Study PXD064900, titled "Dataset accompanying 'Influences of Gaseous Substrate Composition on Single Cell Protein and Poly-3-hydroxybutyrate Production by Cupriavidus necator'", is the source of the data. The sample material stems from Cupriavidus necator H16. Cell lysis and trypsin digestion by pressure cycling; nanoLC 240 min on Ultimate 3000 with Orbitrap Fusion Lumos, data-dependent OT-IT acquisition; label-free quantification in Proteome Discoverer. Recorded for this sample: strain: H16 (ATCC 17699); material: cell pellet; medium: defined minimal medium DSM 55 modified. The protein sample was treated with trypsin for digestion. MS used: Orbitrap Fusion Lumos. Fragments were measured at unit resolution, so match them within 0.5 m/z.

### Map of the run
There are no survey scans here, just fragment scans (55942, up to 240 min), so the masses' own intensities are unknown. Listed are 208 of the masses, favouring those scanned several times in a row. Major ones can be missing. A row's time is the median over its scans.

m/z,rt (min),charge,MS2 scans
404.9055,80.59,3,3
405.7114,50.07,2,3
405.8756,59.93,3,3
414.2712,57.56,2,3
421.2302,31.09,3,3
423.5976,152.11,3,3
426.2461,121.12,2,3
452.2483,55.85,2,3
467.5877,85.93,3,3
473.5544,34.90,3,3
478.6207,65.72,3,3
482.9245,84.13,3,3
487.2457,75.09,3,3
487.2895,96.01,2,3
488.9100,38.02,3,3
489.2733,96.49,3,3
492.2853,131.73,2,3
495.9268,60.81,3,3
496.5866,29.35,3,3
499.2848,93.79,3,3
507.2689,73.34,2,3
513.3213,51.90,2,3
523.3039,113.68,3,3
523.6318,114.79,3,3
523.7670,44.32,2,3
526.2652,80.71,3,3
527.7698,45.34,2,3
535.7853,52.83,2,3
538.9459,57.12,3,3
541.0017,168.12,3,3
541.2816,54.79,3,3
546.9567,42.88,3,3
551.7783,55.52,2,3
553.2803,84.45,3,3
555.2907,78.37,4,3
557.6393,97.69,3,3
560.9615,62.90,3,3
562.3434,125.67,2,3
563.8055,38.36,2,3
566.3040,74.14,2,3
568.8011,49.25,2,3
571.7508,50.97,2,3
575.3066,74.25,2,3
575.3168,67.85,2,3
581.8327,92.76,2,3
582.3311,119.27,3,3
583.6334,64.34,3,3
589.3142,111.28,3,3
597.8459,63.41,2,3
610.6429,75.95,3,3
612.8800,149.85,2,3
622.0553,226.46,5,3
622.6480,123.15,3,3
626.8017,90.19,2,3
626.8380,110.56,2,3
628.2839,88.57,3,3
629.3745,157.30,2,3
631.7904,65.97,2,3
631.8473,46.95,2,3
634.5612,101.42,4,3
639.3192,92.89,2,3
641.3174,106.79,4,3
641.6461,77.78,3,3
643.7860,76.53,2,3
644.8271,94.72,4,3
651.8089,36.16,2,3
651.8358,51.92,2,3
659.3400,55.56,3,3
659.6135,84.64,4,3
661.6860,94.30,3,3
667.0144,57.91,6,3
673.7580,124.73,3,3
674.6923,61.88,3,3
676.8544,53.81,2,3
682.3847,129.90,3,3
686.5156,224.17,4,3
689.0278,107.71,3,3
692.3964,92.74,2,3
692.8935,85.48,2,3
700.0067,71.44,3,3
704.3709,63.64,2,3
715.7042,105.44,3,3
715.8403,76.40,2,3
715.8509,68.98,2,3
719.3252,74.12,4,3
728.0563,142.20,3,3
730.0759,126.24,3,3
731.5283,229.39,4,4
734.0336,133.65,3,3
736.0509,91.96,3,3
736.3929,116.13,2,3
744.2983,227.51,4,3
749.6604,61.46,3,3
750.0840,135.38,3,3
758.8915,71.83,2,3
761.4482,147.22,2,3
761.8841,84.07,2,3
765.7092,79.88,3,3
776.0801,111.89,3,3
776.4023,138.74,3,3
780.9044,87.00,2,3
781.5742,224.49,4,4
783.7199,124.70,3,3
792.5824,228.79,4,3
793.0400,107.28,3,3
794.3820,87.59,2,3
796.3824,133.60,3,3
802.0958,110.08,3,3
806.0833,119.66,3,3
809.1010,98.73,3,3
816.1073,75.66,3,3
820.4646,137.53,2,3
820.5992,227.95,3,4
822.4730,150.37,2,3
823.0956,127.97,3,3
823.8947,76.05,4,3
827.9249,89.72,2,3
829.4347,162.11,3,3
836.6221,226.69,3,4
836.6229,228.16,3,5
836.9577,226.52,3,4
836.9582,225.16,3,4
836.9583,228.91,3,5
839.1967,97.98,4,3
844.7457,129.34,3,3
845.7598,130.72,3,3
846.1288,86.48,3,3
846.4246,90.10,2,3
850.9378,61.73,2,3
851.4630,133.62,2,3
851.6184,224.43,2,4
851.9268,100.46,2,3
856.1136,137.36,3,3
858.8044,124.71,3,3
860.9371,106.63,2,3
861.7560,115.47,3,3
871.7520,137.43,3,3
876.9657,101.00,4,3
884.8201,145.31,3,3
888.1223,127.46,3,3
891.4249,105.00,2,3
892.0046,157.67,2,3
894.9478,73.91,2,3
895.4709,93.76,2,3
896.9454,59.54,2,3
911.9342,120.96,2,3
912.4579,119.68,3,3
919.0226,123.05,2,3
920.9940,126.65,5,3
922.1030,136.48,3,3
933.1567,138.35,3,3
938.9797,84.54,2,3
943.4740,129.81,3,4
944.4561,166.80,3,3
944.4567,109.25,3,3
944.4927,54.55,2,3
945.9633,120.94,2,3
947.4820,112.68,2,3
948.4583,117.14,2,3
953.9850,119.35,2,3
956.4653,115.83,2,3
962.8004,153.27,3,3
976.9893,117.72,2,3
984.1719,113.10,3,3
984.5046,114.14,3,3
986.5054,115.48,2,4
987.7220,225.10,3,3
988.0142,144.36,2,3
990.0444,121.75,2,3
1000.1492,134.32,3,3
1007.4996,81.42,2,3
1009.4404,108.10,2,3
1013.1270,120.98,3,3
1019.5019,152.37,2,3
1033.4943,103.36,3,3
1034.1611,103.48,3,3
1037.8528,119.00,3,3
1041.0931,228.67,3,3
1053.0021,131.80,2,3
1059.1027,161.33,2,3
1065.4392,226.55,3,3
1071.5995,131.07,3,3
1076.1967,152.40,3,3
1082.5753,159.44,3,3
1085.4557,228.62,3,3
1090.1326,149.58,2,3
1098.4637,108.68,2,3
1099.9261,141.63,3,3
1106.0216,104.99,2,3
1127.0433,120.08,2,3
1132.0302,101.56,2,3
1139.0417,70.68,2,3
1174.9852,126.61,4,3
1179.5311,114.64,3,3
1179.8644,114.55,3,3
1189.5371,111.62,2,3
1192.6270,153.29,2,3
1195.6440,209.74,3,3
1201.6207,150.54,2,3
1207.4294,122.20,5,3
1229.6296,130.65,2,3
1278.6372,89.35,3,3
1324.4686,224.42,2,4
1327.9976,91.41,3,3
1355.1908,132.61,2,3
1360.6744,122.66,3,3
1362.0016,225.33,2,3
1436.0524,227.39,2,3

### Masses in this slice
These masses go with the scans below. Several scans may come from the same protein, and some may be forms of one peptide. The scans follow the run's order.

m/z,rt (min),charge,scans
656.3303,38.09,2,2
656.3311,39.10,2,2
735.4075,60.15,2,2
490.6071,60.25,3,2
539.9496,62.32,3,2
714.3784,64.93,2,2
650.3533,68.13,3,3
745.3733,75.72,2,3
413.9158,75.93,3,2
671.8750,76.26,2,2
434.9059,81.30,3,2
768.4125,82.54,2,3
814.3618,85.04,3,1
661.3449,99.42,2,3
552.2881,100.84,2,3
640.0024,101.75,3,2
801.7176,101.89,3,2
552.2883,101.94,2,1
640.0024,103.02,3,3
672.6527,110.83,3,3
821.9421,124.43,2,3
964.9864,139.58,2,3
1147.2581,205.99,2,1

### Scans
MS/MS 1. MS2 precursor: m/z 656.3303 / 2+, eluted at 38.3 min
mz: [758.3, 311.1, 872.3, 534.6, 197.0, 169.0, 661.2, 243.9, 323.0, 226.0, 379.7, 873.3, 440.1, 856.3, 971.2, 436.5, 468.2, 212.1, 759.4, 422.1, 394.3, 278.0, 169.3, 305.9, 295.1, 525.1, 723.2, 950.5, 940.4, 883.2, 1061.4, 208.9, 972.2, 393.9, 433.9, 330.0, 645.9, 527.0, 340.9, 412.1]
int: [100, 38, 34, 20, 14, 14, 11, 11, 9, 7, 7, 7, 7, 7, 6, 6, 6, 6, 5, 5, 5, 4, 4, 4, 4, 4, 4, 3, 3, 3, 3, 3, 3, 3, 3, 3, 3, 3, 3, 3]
Assignments: 661.2 y7+, 758.3 y8+ +P, 379.7 y8++, 872.3 y9+ +N, 436.5 y9++, 534.6 y11++ +PV, 243.9 b2+ +EN, 340.9 b3+ +P, 440.1 b4+ +V, 226.0 b2-H2O+, 323.0 b3-H2O+, 422.1 b4-H2O+, 1061.4 b11-NH3+, 412.1 a4+, 759.4 y8+ M+1, 873.3 y9+ M+1
Potential peptides:
1. ENPVNPPTTAGSK - 99%

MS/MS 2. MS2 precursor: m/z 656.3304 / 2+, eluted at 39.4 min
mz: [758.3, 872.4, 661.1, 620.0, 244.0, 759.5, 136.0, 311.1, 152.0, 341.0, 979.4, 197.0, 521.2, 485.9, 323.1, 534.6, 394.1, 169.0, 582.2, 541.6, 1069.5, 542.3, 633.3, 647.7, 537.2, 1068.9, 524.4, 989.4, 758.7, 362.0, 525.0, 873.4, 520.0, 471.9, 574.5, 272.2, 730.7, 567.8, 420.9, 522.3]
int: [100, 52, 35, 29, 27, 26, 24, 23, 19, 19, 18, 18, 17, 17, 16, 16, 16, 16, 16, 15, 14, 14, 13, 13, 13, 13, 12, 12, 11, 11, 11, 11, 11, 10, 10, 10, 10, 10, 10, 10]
Same precursor as scan 1. Shared peaks include that scan's b2+, b3+, y7+, y8+ and y9+.
Assignments: 362.0 y4+, 661.1 y7+ +PTT, 758.3 y8+ +P, 872.4 y9+ +N, 244.0 b2+ +EN, 341.0 b3+ +P, 323.1 b3-H2O+, 537.2 b5-NH3+, 633.3 b6-H2O+, 873.4 y9+ M+1
Potential peptides:
1. ENPVNPPTTAGSK - 99%

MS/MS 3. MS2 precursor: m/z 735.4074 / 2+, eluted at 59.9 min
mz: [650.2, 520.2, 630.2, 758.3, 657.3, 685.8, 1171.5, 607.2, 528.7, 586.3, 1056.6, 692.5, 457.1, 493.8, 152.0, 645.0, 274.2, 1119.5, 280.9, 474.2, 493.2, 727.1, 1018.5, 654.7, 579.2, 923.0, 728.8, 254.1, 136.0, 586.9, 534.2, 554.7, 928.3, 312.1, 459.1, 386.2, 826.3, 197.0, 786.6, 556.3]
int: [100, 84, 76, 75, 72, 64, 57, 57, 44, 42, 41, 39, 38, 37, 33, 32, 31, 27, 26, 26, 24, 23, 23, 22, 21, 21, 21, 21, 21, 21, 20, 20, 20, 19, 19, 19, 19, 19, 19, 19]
Assignments: 274.2 y2+ +VR, 630.2 y5+ +NLE, 758.3 y6+ +K, 928.3 y8+ +GI, 1056.6 y9+ +Q, 528.7 y9++, 1171.5 y10+ +D, 586.3 y10++, 650.2 y11++ +Q, 685.8 y12++ +A, 534.2 b10++, 280.9 b3-H2O+, 386.2 a4+ or y3-NH3+
Potential peptides:
1. VAQDQGIKNLEVR - 99%

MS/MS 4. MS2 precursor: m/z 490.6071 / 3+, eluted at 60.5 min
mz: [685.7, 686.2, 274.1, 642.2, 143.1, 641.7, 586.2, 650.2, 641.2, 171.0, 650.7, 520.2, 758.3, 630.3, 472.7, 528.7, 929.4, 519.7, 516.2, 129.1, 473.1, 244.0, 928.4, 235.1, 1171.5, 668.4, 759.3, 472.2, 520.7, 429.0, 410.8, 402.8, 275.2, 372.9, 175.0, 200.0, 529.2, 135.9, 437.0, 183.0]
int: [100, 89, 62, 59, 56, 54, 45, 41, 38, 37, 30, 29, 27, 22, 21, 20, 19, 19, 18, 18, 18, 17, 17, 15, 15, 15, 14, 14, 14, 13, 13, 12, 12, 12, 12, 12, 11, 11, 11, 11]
Same neutral mass as scan 3, at another charge. Recurring here: that scan's y5+, y6+, y8+, y9++, y10+, y10++, y11++ and y12++.
Assignments: 175.0 y1+ +R, 274.1 y2+ +V, 516.2 y4+ +LE, 630.3 y5+ +N, 758.3 y6+ +K, 928.4 y8+ +GI, 528.7 y9++ +Q, 1171.5 y10+ +D, 586.2 y10++, 650.2 y11++ +Q, 685.7 y12++ +A, 171.0 b2+ +VA, 519.7 y9-H2O++, 641.2 y11-H2O++, 143.1 a2+, 759.3 y6+ M+1
Potential peptides:
1. VAQDQGIKNLEVR - 99%

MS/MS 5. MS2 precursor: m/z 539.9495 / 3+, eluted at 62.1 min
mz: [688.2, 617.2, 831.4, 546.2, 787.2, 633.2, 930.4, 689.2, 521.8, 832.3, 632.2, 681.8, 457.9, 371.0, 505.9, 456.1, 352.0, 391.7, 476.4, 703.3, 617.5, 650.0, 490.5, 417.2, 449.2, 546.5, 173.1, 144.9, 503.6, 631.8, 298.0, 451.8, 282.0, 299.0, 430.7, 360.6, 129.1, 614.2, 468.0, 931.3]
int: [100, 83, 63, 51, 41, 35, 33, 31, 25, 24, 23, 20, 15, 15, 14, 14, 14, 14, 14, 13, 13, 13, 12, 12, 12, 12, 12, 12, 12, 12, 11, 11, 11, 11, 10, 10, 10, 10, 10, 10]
Assignments: 417.2 y4+, 546.2 y5+ +E, 617.2 y6+ +A, 688.2 y7+ +A, 787.2 y8+ +V, 632.2 b6+, 703.3 b7+ +A, 352.0 b7++, 831.4 b8+ +Q, 930.4 b9+ +V, 449.2 y9-H2O++, 614.2 b6-H2O+, 689.2 y7+ M+1, 832.3 b8+ M+1, 931.3 b9+ M+1
Potential peptides:
1. KSTPFAAQVAAENAGR - 90%

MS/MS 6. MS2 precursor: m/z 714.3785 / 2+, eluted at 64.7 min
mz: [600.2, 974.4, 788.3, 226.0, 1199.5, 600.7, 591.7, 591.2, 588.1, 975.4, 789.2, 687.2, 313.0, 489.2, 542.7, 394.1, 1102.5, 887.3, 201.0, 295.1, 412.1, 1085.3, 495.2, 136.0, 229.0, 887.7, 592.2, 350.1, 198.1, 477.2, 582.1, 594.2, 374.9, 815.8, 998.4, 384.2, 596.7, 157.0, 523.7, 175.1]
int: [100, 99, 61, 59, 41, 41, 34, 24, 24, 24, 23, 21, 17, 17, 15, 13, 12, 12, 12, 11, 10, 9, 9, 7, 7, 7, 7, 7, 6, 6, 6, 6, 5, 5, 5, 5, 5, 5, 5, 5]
Assignments: 175.1 y1+ +R, 374.9 y3+ +AE, 489.2 y4+ +N, 588.1 y5+ +V, 687.2 y6+ +V, 788.3 y7+ +T, 887.3 y8+ +V, 974.4 y9+ +S, 1102.5 y10+ +Q, 1199.5 y11+ +P, 600.2 y11++, 229.0 b2+ +EV, 157.0 y1-H2O+, 1085.3 y10-NH3+, 542.7 y10-H2O++, 591.2 y11-H2O++, 201.0 a2+, 789.2 y7+ M+1, 975.4 y9+ M+1
Potential peptides:
1. EVPQSVTVVNAER - 99%

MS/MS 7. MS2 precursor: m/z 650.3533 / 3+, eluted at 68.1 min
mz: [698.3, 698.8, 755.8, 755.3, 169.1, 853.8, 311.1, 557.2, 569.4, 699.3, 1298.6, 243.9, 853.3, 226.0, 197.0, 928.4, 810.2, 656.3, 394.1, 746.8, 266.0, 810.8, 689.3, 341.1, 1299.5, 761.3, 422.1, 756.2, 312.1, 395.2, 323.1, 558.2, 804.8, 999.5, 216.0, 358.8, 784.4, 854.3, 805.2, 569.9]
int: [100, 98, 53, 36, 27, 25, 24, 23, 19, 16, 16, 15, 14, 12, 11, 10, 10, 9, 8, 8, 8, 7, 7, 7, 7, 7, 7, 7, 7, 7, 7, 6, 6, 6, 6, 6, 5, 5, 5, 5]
Against scan 2, this peptide measures about 637.39 Da heavier. The peaks in common include that scan's b2+ and b3+. Shifted by that mass: that scan's y4+ to 999.5 (y10+ here), y7+ to 1298.6 (y13+ here).
Assignments: 557.2 y5+, 656.3 y6+ +V, 784.4 y7+ +K, 928.4 y9+ +GS, 999.5 y10+ +A, 1298.6 y13+ +PTT, 698.3 y14++ +P, 755.8 y15++ +N, 804.8 y16++ +V, 853.8 y17++ +P, 569.4 y17+++, 243.9 b2+ +EN, 341.1 b3+ +P, 689.3 y14-H2O++, 226.0 b2-H2O+, 323.1 b3-H2O+, 422.1 b4-H2O+, 216.0 a2+, 746.8 y15-NH3++ or y15-H2O++, 558.2 y5+ M+1, 1299.5 y13+ M+1
Potential peptides:
1. ENPVNPPTTAGSKVPLTAR - 99%

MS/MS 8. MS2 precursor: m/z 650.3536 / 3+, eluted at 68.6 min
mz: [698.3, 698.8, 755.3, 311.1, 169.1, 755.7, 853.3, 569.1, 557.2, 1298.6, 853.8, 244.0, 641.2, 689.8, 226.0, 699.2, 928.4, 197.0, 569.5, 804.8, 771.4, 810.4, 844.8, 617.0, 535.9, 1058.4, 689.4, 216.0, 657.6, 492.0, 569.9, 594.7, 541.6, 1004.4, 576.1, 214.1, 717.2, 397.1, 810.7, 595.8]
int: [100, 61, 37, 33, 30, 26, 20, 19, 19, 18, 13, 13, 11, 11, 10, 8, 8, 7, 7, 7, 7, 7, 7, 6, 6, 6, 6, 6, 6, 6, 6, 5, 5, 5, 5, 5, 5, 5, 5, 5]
Same precursor as scan 7. The peaks in common include that scan's b2+, y5+, y9+, y13+, y14++, y16++, y17++ and y17+++.
Assignments: 557.2 y5+, 928.4 y9+, 1298.6 y13+, 698.3 y14++ +P, 755.3 y15++ +N, 804.8 y16++ +V, 853.8 y17++ +P, 569.5 y17+++, 244.0 b2+ +EN, 689.4 y14-H2O++, 226.0 b2-H2O+, 1004.4 b10-NH3+, 216.0 a2+, 641.2 y13-NH3++ or y13-H2O++
Potential peptides:
1. ENPVNPPTTAGSKVPLTAR - 90%

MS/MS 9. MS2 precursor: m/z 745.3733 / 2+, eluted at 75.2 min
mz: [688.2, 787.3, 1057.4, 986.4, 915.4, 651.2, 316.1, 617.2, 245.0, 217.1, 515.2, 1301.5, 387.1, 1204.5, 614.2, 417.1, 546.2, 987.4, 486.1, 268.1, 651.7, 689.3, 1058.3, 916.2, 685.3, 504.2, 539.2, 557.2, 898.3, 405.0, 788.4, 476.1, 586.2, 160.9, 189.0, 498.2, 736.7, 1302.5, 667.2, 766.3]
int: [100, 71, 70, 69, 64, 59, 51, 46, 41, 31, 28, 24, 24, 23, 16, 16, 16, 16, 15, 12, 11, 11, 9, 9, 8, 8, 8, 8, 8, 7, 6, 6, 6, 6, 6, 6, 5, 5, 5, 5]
Compared with scan 5, the neutral mass is about 128.09 Da lighter. The peaks in common include that scan's y4+, y5+, y6+, y7+ and y8+. Moved by the same mass: scan 5's b6+ to 504.2 (b5+ here).
Assignments: 417.1 y4+, 546.2 y5+ +E, 617.2 y6+ +A, 688.2 y7+ +A, 787.3 y8+ +V, 915.4 y9+ +Q, 986.4 y10+ +A, 1057.4 y11+ +A, 1204.5 y12+ +F, 1301.5 y13+ +P, 651.2 y13++, 189.0 b2+ +ST, 504.2 b5+ +PFA, 898.3 y9-NH3+, 268.1 b3-H2O+, 486.1 b5-H2O+, 557.2 b6-H2O+, 685.3 b7-H2O+, 160.9 a2+, 405.0 a4+, 476.1 a5+, 689.3 y7+ M+1, 788.4 y8+ M+1, 916.2 y9+ M+1, 987.4 y10+ M+1, 1058.3 y11+ M+1, 1302.5 y13+ M+1
Potential peptides:
1. STPFAAQVAAENAGR - 99%

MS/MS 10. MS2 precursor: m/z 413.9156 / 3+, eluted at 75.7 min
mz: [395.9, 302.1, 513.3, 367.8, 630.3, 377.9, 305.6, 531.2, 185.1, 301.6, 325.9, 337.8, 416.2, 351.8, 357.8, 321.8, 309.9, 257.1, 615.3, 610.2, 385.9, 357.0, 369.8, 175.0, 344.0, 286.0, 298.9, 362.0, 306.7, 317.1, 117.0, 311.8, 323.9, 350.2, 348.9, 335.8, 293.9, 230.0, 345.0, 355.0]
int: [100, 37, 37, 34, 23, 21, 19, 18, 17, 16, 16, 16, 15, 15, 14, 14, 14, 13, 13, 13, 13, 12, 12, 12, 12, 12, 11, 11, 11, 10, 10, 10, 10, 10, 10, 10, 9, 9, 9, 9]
Assignments: 175.0 y1+ +R, 416.2 y4+ +AVA, 513.3 y5+ +P, 610.2 y6+ +P, 305.6 y6++, 531.2 b5+, 630.3 b6+ +V
Potential peptides:
1. AGFRVVPPAVAR - 90%

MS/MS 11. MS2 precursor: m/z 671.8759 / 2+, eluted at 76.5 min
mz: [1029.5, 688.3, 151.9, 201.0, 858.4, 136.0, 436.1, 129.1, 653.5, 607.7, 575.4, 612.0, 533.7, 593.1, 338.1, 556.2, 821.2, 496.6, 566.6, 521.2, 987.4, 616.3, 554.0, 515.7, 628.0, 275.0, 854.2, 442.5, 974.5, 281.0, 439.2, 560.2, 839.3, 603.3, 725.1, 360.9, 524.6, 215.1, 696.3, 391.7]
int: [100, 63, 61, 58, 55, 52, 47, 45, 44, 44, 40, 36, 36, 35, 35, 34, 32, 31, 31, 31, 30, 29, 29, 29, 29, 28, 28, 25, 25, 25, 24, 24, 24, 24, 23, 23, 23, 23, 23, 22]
Assignments: 560.2 y5+, 688.3 y6+ +Q, 858.4 y8+ +AV, 1029.5 y10+ +NG, 515.7 y10++, 201.0 b2+ +SL, 556.2 b6+
Potential peptides:
1. SLLNGAVQTGVQR - 99%

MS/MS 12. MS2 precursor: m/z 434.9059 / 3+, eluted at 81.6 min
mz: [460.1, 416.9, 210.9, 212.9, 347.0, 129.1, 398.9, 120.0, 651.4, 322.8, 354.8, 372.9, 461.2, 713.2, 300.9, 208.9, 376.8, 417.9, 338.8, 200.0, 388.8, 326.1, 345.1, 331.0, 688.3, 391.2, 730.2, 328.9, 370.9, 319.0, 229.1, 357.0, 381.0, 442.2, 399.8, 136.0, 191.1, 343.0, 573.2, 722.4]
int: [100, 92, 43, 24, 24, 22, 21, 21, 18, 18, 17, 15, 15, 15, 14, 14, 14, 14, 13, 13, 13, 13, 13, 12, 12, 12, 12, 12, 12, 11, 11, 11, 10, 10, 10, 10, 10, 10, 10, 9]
Assignments: 191.1 y2+ +GD, 347.0 y3+ +R, 460.1 y4+ +L, 573.2 y5+ +L, 688.3 y6+ +D, 345.1 y6++, 200.0 b2+ +AK, 730.2 b7+, 442.2 y4-H2O+, 461.2 y4+ M+1
Potential peptides:
1. AKTSLNDLLRGD - 99%

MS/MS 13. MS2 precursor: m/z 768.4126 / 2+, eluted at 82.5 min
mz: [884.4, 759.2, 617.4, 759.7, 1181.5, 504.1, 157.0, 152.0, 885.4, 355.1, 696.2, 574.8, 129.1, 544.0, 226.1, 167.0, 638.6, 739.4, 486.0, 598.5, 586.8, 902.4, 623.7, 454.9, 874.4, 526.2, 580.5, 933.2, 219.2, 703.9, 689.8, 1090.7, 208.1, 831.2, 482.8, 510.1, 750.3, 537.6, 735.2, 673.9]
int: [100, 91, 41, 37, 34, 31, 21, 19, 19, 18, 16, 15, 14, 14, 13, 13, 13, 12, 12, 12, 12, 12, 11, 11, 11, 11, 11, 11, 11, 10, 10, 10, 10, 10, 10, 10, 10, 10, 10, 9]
Assignments: 617.4 y6+, 884.4 y9+ +PAV, 1181.5 y12+ +PSL, 226.1 b2+ +QP, 355.1 b3+ +E, 157.0 y1-H2O+, 208.1 b2-H2O+, 902.4 b9-NH3+, 759.2 precursor-H2O++, 885.4 y9+ M+1
Potential peptides:
1. QPEPSLPAVTVNGAR - 90%

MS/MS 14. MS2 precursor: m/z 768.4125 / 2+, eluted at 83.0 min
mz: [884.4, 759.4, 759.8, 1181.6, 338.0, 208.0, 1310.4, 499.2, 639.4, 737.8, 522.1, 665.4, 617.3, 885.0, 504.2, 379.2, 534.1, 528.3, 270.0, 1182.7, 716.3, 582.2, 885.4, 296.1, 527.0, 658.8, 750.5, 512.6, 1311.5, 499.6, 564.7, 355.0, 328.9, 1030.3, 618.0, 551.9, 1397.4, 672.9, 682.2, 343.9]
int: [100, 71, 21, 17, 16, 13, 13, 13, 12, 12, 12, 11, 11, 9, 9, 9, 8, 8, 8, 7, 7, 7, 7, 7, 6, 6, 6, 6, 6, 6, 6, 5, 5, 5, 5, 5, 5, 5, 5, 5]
Same precursor as scan 13. Shared peaks include scan 13's b3+, y6+, y9+ and y12+.
Assignments: 617.3 y6+, 716.3 y7+ +V, 884.4 y9+ +PA, 1181.6 y12+ +PSL, 355.0 b3+ +QPE, 582.2 y12-H2O++, 208.0 b2-H2O+, 338.0 b3-NH3+, 522.1 b5-NH3+, 499.2 y5-NH3+ or y10++, 759.4 precursor-H2O++, 1182.7 y12+ M+1
Potential peptides:
1. QPEPSLPAVTVNGAR - 90%

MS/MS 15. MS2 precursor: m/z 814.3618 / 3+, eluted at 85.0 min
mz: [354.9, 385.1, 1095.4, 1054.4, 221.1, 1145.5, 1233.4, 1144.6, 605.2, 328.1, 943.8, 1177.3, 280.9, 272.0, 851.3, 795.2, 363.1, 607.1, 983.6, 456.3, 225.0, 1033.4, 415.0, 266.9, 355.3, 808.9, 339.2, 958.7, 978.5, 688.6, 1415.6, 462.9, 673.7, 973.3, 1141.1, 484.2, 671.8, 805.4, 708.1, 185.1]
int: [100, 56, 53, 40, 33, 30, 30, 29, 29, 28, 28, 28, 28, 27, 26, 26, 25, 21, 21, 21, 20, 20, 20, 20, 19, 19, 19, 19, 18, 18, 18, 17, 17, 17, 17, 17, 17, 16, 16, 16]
Assignments: 363.1 y3+ +STR, 851.3 y8+, 1095.4 y10+ +DE, 605.2 y11++ +I, 688.6 y18+++, 1177.3 y20++ +YQ, 1233.4 b10+, 673.7 b11++ +I, 983.6 b17++
Potential peptides:
1. SYQEYRDYAGIDEGM(ox)NGLSTR - 90%

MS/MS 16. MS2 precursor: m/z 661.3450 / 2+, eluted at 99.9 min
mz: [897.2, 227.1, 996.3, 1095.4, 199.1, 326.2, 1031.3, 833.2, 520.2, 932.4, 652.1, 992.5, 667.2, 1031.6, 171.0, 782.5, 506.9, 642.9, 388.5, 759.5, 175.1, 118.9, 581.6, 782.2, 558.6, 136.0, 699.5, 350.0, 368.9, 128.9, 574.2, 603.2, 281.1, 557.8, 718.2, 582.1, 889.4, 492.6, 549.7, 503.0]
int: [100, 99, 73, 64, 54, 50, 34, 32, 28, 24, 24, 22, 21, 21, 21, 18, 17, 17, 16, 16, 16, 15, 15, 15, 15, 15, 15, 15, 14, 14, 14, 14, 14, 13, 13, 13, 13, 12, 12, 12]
Assignments: 175.1 y1+ +R, 520.2 y4+ +PTM(ox), 667.2 y5+ +F, 782.5 y6+ +D, 897.2 y7+ +D, 996.3 y8+ +V, 1095.4 y9+ +V, 227.1 b2+ +IL, 326.2 b3+ +V, 199.1 a2+, 652.1 precursor-H2O++
Potential peptides:
1. ILVVDDFPTM(ox)R - 99%

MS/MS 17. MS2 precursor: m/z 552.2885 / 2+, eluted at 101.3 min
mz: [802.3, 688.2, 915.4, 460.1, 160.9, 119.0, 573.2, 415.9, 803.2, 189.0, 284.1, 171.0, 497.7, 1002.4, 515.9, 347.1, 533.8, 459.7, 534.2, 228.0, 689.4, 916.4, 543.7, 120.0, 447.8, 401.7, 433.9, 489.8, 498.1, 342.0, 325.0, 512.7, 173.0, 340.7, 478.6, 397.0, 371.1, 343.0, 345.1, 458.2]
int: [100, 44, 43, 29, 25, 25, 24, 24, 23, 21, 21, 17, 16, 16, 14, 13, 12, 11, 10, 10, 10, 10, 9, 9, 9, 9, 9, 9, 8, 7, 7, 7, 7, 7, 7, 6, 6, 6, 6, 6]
Relative to scan 12, the neutral mass is about 199.13 Da lighter. The peaks in common include that scan's y3+, y4+, y5+, y6+ and y6++.
Assignments: 347.1 y3+ +RGD, 460.1 y4+ +L, 573.2 y5+ +L, 688.2 y6+ +D, 345.1 y6++, 802.3 y7+ +N, 401.7 y7++, 915.4 y8+ +L, 458.2 y8++, 1002.4 y9+ +S, 189.0 b2+ +TS, 173.0 y2-H2O+, 171.0 b2-H2O+, 284.1 b3-H2O+, 160.9 a2+, 689.4 y6+ M+1, 803.2 y7+ M+1, 916.4 y8+ M+1
Potential peptides:
1. TSLNDLLRGD - 99%

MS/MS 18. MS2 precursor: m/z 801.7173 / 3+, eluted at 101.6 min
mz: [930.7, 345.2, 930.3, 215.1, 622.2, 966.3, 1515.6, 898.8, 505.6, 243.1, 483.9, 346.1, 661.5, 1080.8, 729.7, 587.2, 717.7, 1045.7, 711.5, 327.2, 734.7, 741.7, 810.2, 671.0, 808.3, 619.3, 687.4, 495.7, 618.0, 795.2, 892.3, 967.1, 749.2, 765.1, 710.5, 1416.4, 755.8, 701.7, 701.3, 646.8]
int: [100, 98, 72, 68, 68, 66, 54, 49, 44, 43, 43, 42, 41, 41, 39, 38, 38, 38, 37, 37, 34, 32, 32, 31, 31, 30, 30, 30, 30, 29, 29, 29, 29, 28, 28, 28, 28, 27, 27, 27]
Assignments: 345.2 y3+ +PTK, 687.4 y6+ +DKV, 701.3 y12++, 729.7 y13++ +G, 765.1 y14++ +A, 808.3 y15++ +S, 930.7 y17++ +PM(ox), 966.3 y18++ +A, 1080.8 y20++ +DN, 243.1 b2+ +LE, 755.8 y14-H2O++, 622.2 b6-H2O+, 215.1 a2+
Potential peptides:
1. LEDNAPM(ox)SAGGFAQFYDKVPTK with an M+1 precursor - 90%

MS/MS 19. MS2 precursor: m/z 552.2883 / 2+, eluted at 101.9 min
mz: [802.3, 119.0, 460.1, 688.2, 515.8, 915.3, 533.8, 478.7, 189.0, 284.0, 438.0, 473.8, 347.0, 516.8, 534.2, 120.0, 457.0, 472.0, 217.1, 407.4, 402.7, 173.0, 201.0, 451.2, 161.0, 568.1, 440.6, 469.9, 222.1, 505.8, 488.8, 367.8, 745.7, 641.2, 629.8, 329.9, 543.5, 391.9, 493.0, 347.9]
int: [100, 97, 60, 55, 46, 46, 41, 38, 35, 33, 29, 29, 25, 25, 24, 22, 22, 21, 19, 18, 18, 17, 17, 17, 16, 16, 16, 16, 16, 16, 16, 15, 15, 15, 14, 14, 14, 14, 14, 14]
Same precursor as scan 17. Shared peaks include scan 17's b2+, y3+, y4+, y6+, y7+ and y8+.
Assignments: 347.0 y3+ +RGD, 460.1 y4+ +L, 688.2 y6+ +DL, 802.3 y7+ +N, 915.3 y8+ +L, 189.0 b2+ +TS, 173.0 y2-H2O+, 284.0 b3-H2O+, 161.0 a2+
Potential peptides:
1. TSLNDLLRGD - 99%

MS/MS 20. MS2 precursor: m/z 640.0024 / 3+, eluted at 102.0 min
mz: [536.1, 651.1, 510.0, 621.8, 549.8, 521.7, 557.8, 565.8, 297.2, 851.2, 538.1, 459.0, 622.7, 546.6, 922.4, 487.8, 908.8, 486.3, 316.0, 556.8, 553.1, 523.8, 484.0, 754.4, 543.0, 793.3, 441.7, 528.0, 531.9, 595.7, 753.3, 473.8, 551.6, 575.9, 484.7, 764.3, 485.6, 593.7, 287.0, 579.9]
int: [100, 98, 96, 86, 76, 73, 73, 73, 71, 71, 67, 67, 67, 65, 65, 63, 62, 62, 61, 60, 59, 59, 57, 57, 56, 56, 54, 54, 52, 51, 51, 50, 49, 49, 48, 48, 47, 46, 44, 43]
Assignments: 536.1 y5+, 651.1 y6+ +D, 764.3 y7+ +I, 851.2 y8+ +S, 922.4 y9+ +A, 510.0 y10++ +P, 543.0 b6+
Potential peptides:
1. AGSVEVKIDPASIDFGNAK - 90%

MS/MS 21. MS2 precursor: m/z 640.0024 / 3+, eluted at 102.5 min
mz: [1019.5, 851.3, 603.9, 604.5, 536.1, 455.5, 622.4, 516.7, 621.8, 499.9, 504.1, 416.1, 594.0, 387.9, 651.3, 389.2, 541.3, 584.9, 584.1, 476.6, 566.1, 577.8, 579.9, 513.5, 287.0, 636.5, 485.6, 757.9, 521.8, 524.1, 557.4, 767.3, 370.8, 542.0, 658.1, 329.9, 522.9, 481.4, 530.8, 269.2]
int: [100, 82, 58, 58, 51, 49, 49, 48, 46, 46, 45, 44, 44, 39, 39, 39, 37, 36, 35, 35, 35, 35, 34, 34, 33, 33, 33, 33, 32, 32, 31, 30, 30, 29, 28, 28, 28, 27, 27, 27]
The same precursor as scan 20. The peaks in common include scan 20's y5+, y6+ and y8+.
Assignments: 389.2 y4+, 536.1 y5+ +F, 651.3 y6+ +D, 851.3 y8+ +SI, 1019.5 y10+ +PA, 577.8 b12++, 767.3 b8-NH3+
Potential peptides:
1. AGSVEVKIDPASIDFGNAK - 90%

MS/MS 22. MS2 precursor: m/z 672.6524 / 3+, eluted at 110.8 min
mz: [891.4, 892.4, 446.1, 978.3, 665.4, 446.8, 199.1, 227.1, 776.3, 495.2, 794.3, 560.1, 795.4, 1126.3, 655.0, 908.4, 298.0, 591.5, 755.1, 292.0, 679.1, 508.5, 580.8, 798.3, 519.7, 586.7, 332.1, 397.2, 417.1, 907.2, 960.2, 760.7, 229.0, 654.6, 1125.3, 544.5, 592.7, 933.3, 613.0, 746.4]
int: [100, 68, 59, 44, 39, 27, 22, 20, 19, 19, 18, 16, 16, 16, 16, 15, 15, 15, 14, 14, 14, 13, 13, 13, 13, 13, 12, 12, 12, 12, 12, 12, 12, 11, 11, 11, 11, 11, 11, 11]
Assignments: 332.1 y3+ +KGK, 495.2 y4+ +Y, 665.4 y6+ +AV, 794.3 y7+ +E, 891.4 y8+ +P, 446.1 y8++, 519.7 y9++ +F, 417.1 b4+, 679.1 b6+ +FD, 978.3 b9+ +VEA, 1125.3 b10+ +F, 776.3 y7-H2O+, 907.2 b8+ or b16++, 892.4 y8+ M+1
Potential peptides:
1. GPDM(ox)FDVEAFPEAVYKGK - 99%

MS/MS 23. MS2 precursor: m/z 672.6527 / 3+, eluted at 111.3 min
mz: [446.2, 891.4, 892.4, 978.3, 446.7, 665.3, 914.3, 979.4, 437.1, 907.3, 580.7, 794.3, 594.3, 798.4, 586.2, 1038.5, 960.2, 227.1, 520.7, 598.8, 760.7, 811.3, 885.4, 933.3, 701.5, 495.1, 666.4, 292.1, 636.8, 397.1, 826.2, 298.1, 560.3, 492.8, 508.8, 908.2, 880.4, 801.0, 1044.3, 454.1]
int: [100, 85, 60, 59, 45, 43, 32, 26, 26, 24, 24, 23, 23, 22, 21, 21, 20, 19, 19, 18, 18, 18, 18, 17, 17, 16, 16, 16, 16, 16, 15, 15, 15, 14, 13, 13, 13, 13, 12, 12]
The same precursor as scan 22. Recurring here: that scan's b9+, y4+, y6+, y7+, y8+ and y8++.
Assignments: 495.1 y4+, 594.3 y5+ +V, 665.3 y6+ +A, 794.3 y7+ +E, 891.4 y8+ +P, 446.2 y8++, 1038.5 y9+ +F, 978.3 b9+, 907.3 b8+ or b16++, 666.4 y6+ M+1, 892.4 y8+ M+1, 979.4 b9+ M+1
Potential peptides:
1. GPDM(ox)FDVEAFPEAVYKGK - 90%

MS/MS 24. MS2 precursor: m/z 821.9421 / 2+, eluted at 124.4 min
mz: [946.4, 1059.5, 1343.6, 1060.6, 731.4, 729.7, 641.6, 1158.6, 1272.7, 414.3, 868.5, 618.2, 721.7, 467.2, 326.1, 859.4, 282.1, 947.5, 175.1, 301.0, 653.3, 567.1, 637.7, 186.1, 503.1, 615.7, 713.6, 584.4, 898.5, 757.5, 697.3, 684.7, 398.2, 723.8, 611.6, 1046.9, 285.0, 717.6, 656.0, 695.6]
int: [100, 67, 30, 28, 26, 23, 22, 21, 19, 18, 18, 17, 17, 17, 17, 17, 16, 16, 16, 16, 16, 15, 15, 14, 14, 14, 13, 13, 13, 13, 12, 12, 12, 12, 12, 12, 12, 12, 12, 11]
Assignments: 175.1 y1+ +R, 503.1 y5+, 618.2 y6+ +D, 731.4 y7+ +L, 859.4 y8+ +Q, 946.4 y9+ +S, 1059.5 y10+ +I, 1158.6 y11+ +V, 1272.7 y12+ +N, 1343.6 y13+ +A, 757.5 y15++ +AV, 584.4 b6+, 697.3 b7+ +I, 398.2 y4-H2O+, 282.1 b3-H2O+, 467.2 b5-H2O+, 567.1 b6-NH3+, 947.5 y9+ M+1, 1060.6 y10+ M+1
Potential peptides:
1. EAVANVISQLDSGALR - 99%

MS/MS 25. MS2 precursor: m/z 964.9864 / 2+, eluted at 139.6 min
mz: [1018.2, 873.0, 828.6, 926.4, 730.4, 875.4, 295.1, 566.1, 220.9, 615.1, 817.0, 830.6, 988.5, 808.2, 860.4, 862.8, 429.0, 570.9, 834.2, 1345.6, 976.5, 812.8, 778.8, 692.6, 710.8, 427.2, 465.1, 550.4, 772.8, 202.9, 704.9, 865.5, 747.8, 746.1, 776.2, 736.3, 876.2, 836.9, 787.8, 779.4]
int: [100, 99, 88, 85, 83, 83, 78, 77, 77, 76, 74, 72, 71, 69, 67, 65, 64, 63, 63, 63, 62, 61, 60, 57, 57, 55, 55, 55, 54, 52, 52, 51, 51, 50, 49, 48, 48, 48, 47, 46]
Assignments: 875.4 y8+, 988.5 y9+ +L, 1345.6 y12+ +EDL, 295.1 b2+ +M(ox)F, 465.1 b4-H2O+, 566.1 y5+ or b5-H2O+
Potential peptides:
1. M(ox)FSTTEDLLPVISFNAK - 90%

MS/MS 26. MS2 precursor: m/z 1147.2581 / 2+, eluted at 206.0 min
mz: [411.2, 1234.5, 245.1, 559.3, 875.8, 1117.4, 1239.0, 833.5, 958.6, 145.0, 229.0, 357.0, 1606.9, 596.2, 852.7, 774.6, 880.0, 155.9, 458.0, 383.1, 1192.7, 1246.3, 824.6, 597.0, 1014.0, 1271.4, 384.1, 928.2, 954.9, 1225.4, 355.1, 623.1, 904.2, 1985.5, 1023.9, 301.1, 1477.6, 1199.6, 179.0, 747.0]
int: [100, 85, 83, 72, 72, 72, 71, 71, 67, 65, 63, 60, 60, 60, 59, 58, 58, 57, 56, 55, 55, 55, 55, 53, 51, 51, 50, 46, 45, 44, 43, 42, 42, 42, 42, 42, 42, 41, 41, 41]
Assignments: no assignments
Potential peptides: not identified

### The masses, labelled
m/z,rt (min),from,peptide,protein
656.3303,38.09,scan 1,ENPVNPPTTAGSK,fhuE
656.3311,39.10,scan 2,ENPVNPPTTAGSK,fhuE
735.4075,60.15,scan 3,VAQDQGIKNLEVR,rpsK
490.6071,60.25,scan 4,VAQDQGIKNLEVR,rpsK
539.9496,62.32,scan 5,KSTPFAAQVAAENAGR,rpsK
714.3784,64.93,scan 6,EVPQSVTVVNAER,fhuE
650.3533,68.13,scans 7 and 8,ENPVNPPTTAGSKVPLTAR,fhuE
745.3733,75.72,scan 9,STPFAAQVAAENAGR,rpsK
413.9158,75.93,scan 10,AGFRVVPPAVAR,dapD
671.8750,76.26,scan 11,SLLNGAVQTGVQR,Probable ATP-binding protein YbiT (Q0KAE9)
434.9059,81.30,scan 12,AKTSLNDLLRGD,dapD
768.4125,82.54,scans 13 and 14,QPEPSLPAVTVNGAR,fhuE
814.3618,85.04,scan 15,SYQEYRDYAGIDEGM(ox)NGLSTR,prkA
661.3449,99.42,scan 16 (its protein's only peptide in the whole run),ILVVDDFPTM(ox)R,cheY1 (rests on one peptide)
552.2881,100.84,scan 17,TSLNDLLRGD,dapD
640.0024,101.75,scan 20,AGSVEVKIDPASIDFGNAK,Polyisoprenoid-binding protein (Q0K725)
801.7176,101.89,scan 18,LEDNAPM(ox)SAGGFAQFYDKVPTK with an M+1 precursor,dapD
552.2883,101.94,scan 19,TSLNDLLRGD,dapD
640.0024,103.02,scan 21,AGSVEVKIDPASIDFGNAK,Polyisoprenoid-binding protein (Q0K725)
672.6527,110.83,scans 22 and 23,GPDM(ox)FDVEAFPEAVYKGK,Polyisoprenoid-binding protein (Q0K725)
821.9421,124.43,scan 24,EAVANVISQLDSGALR,dapD
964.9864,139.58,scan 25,M(ox)FSTTEDLLPVISFNAK,prkA
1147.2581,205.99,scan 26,unassigned,-

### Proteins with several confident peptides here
- Scans 1, 2, 6, 7, 8, 13 and 14: 4 peptides of Outer membrane receptor, TonB dependent (fhuE, Q0K0L0). These scans cover residues 69-115 of its 760 residues.
- Scans 3, 4, 5 and 9: 3 peptides of Small ribosomal subunit protein uS11 (rpsK, Q0K643). These scans cover residues 60-88 of its 132 residues.
- Scans 10, 12, 17, 18, 19 and 24: 5 peptides of 2,3,4,5-tetrahydropyridine-2,6-dicarboxylate N-succinyltransferase (dapD, Q0KA05). These scans cover residues 30-45, 70-91, 103-114 and 264-275 of its 275 residues.
- Scans 15 and 25: 2 peptides of Serine protein kinase (prkA, Q0K3C7). These scans cover residues 398-418 and 584-600 of its 640 residues.
- Scans 20, 21, 22 and 23: 2 peptides of Polyisoprenoid-binding protein (H16_A3121, Q0K725). These scans cover residues 70-88 and 95-112 of its 196 residues.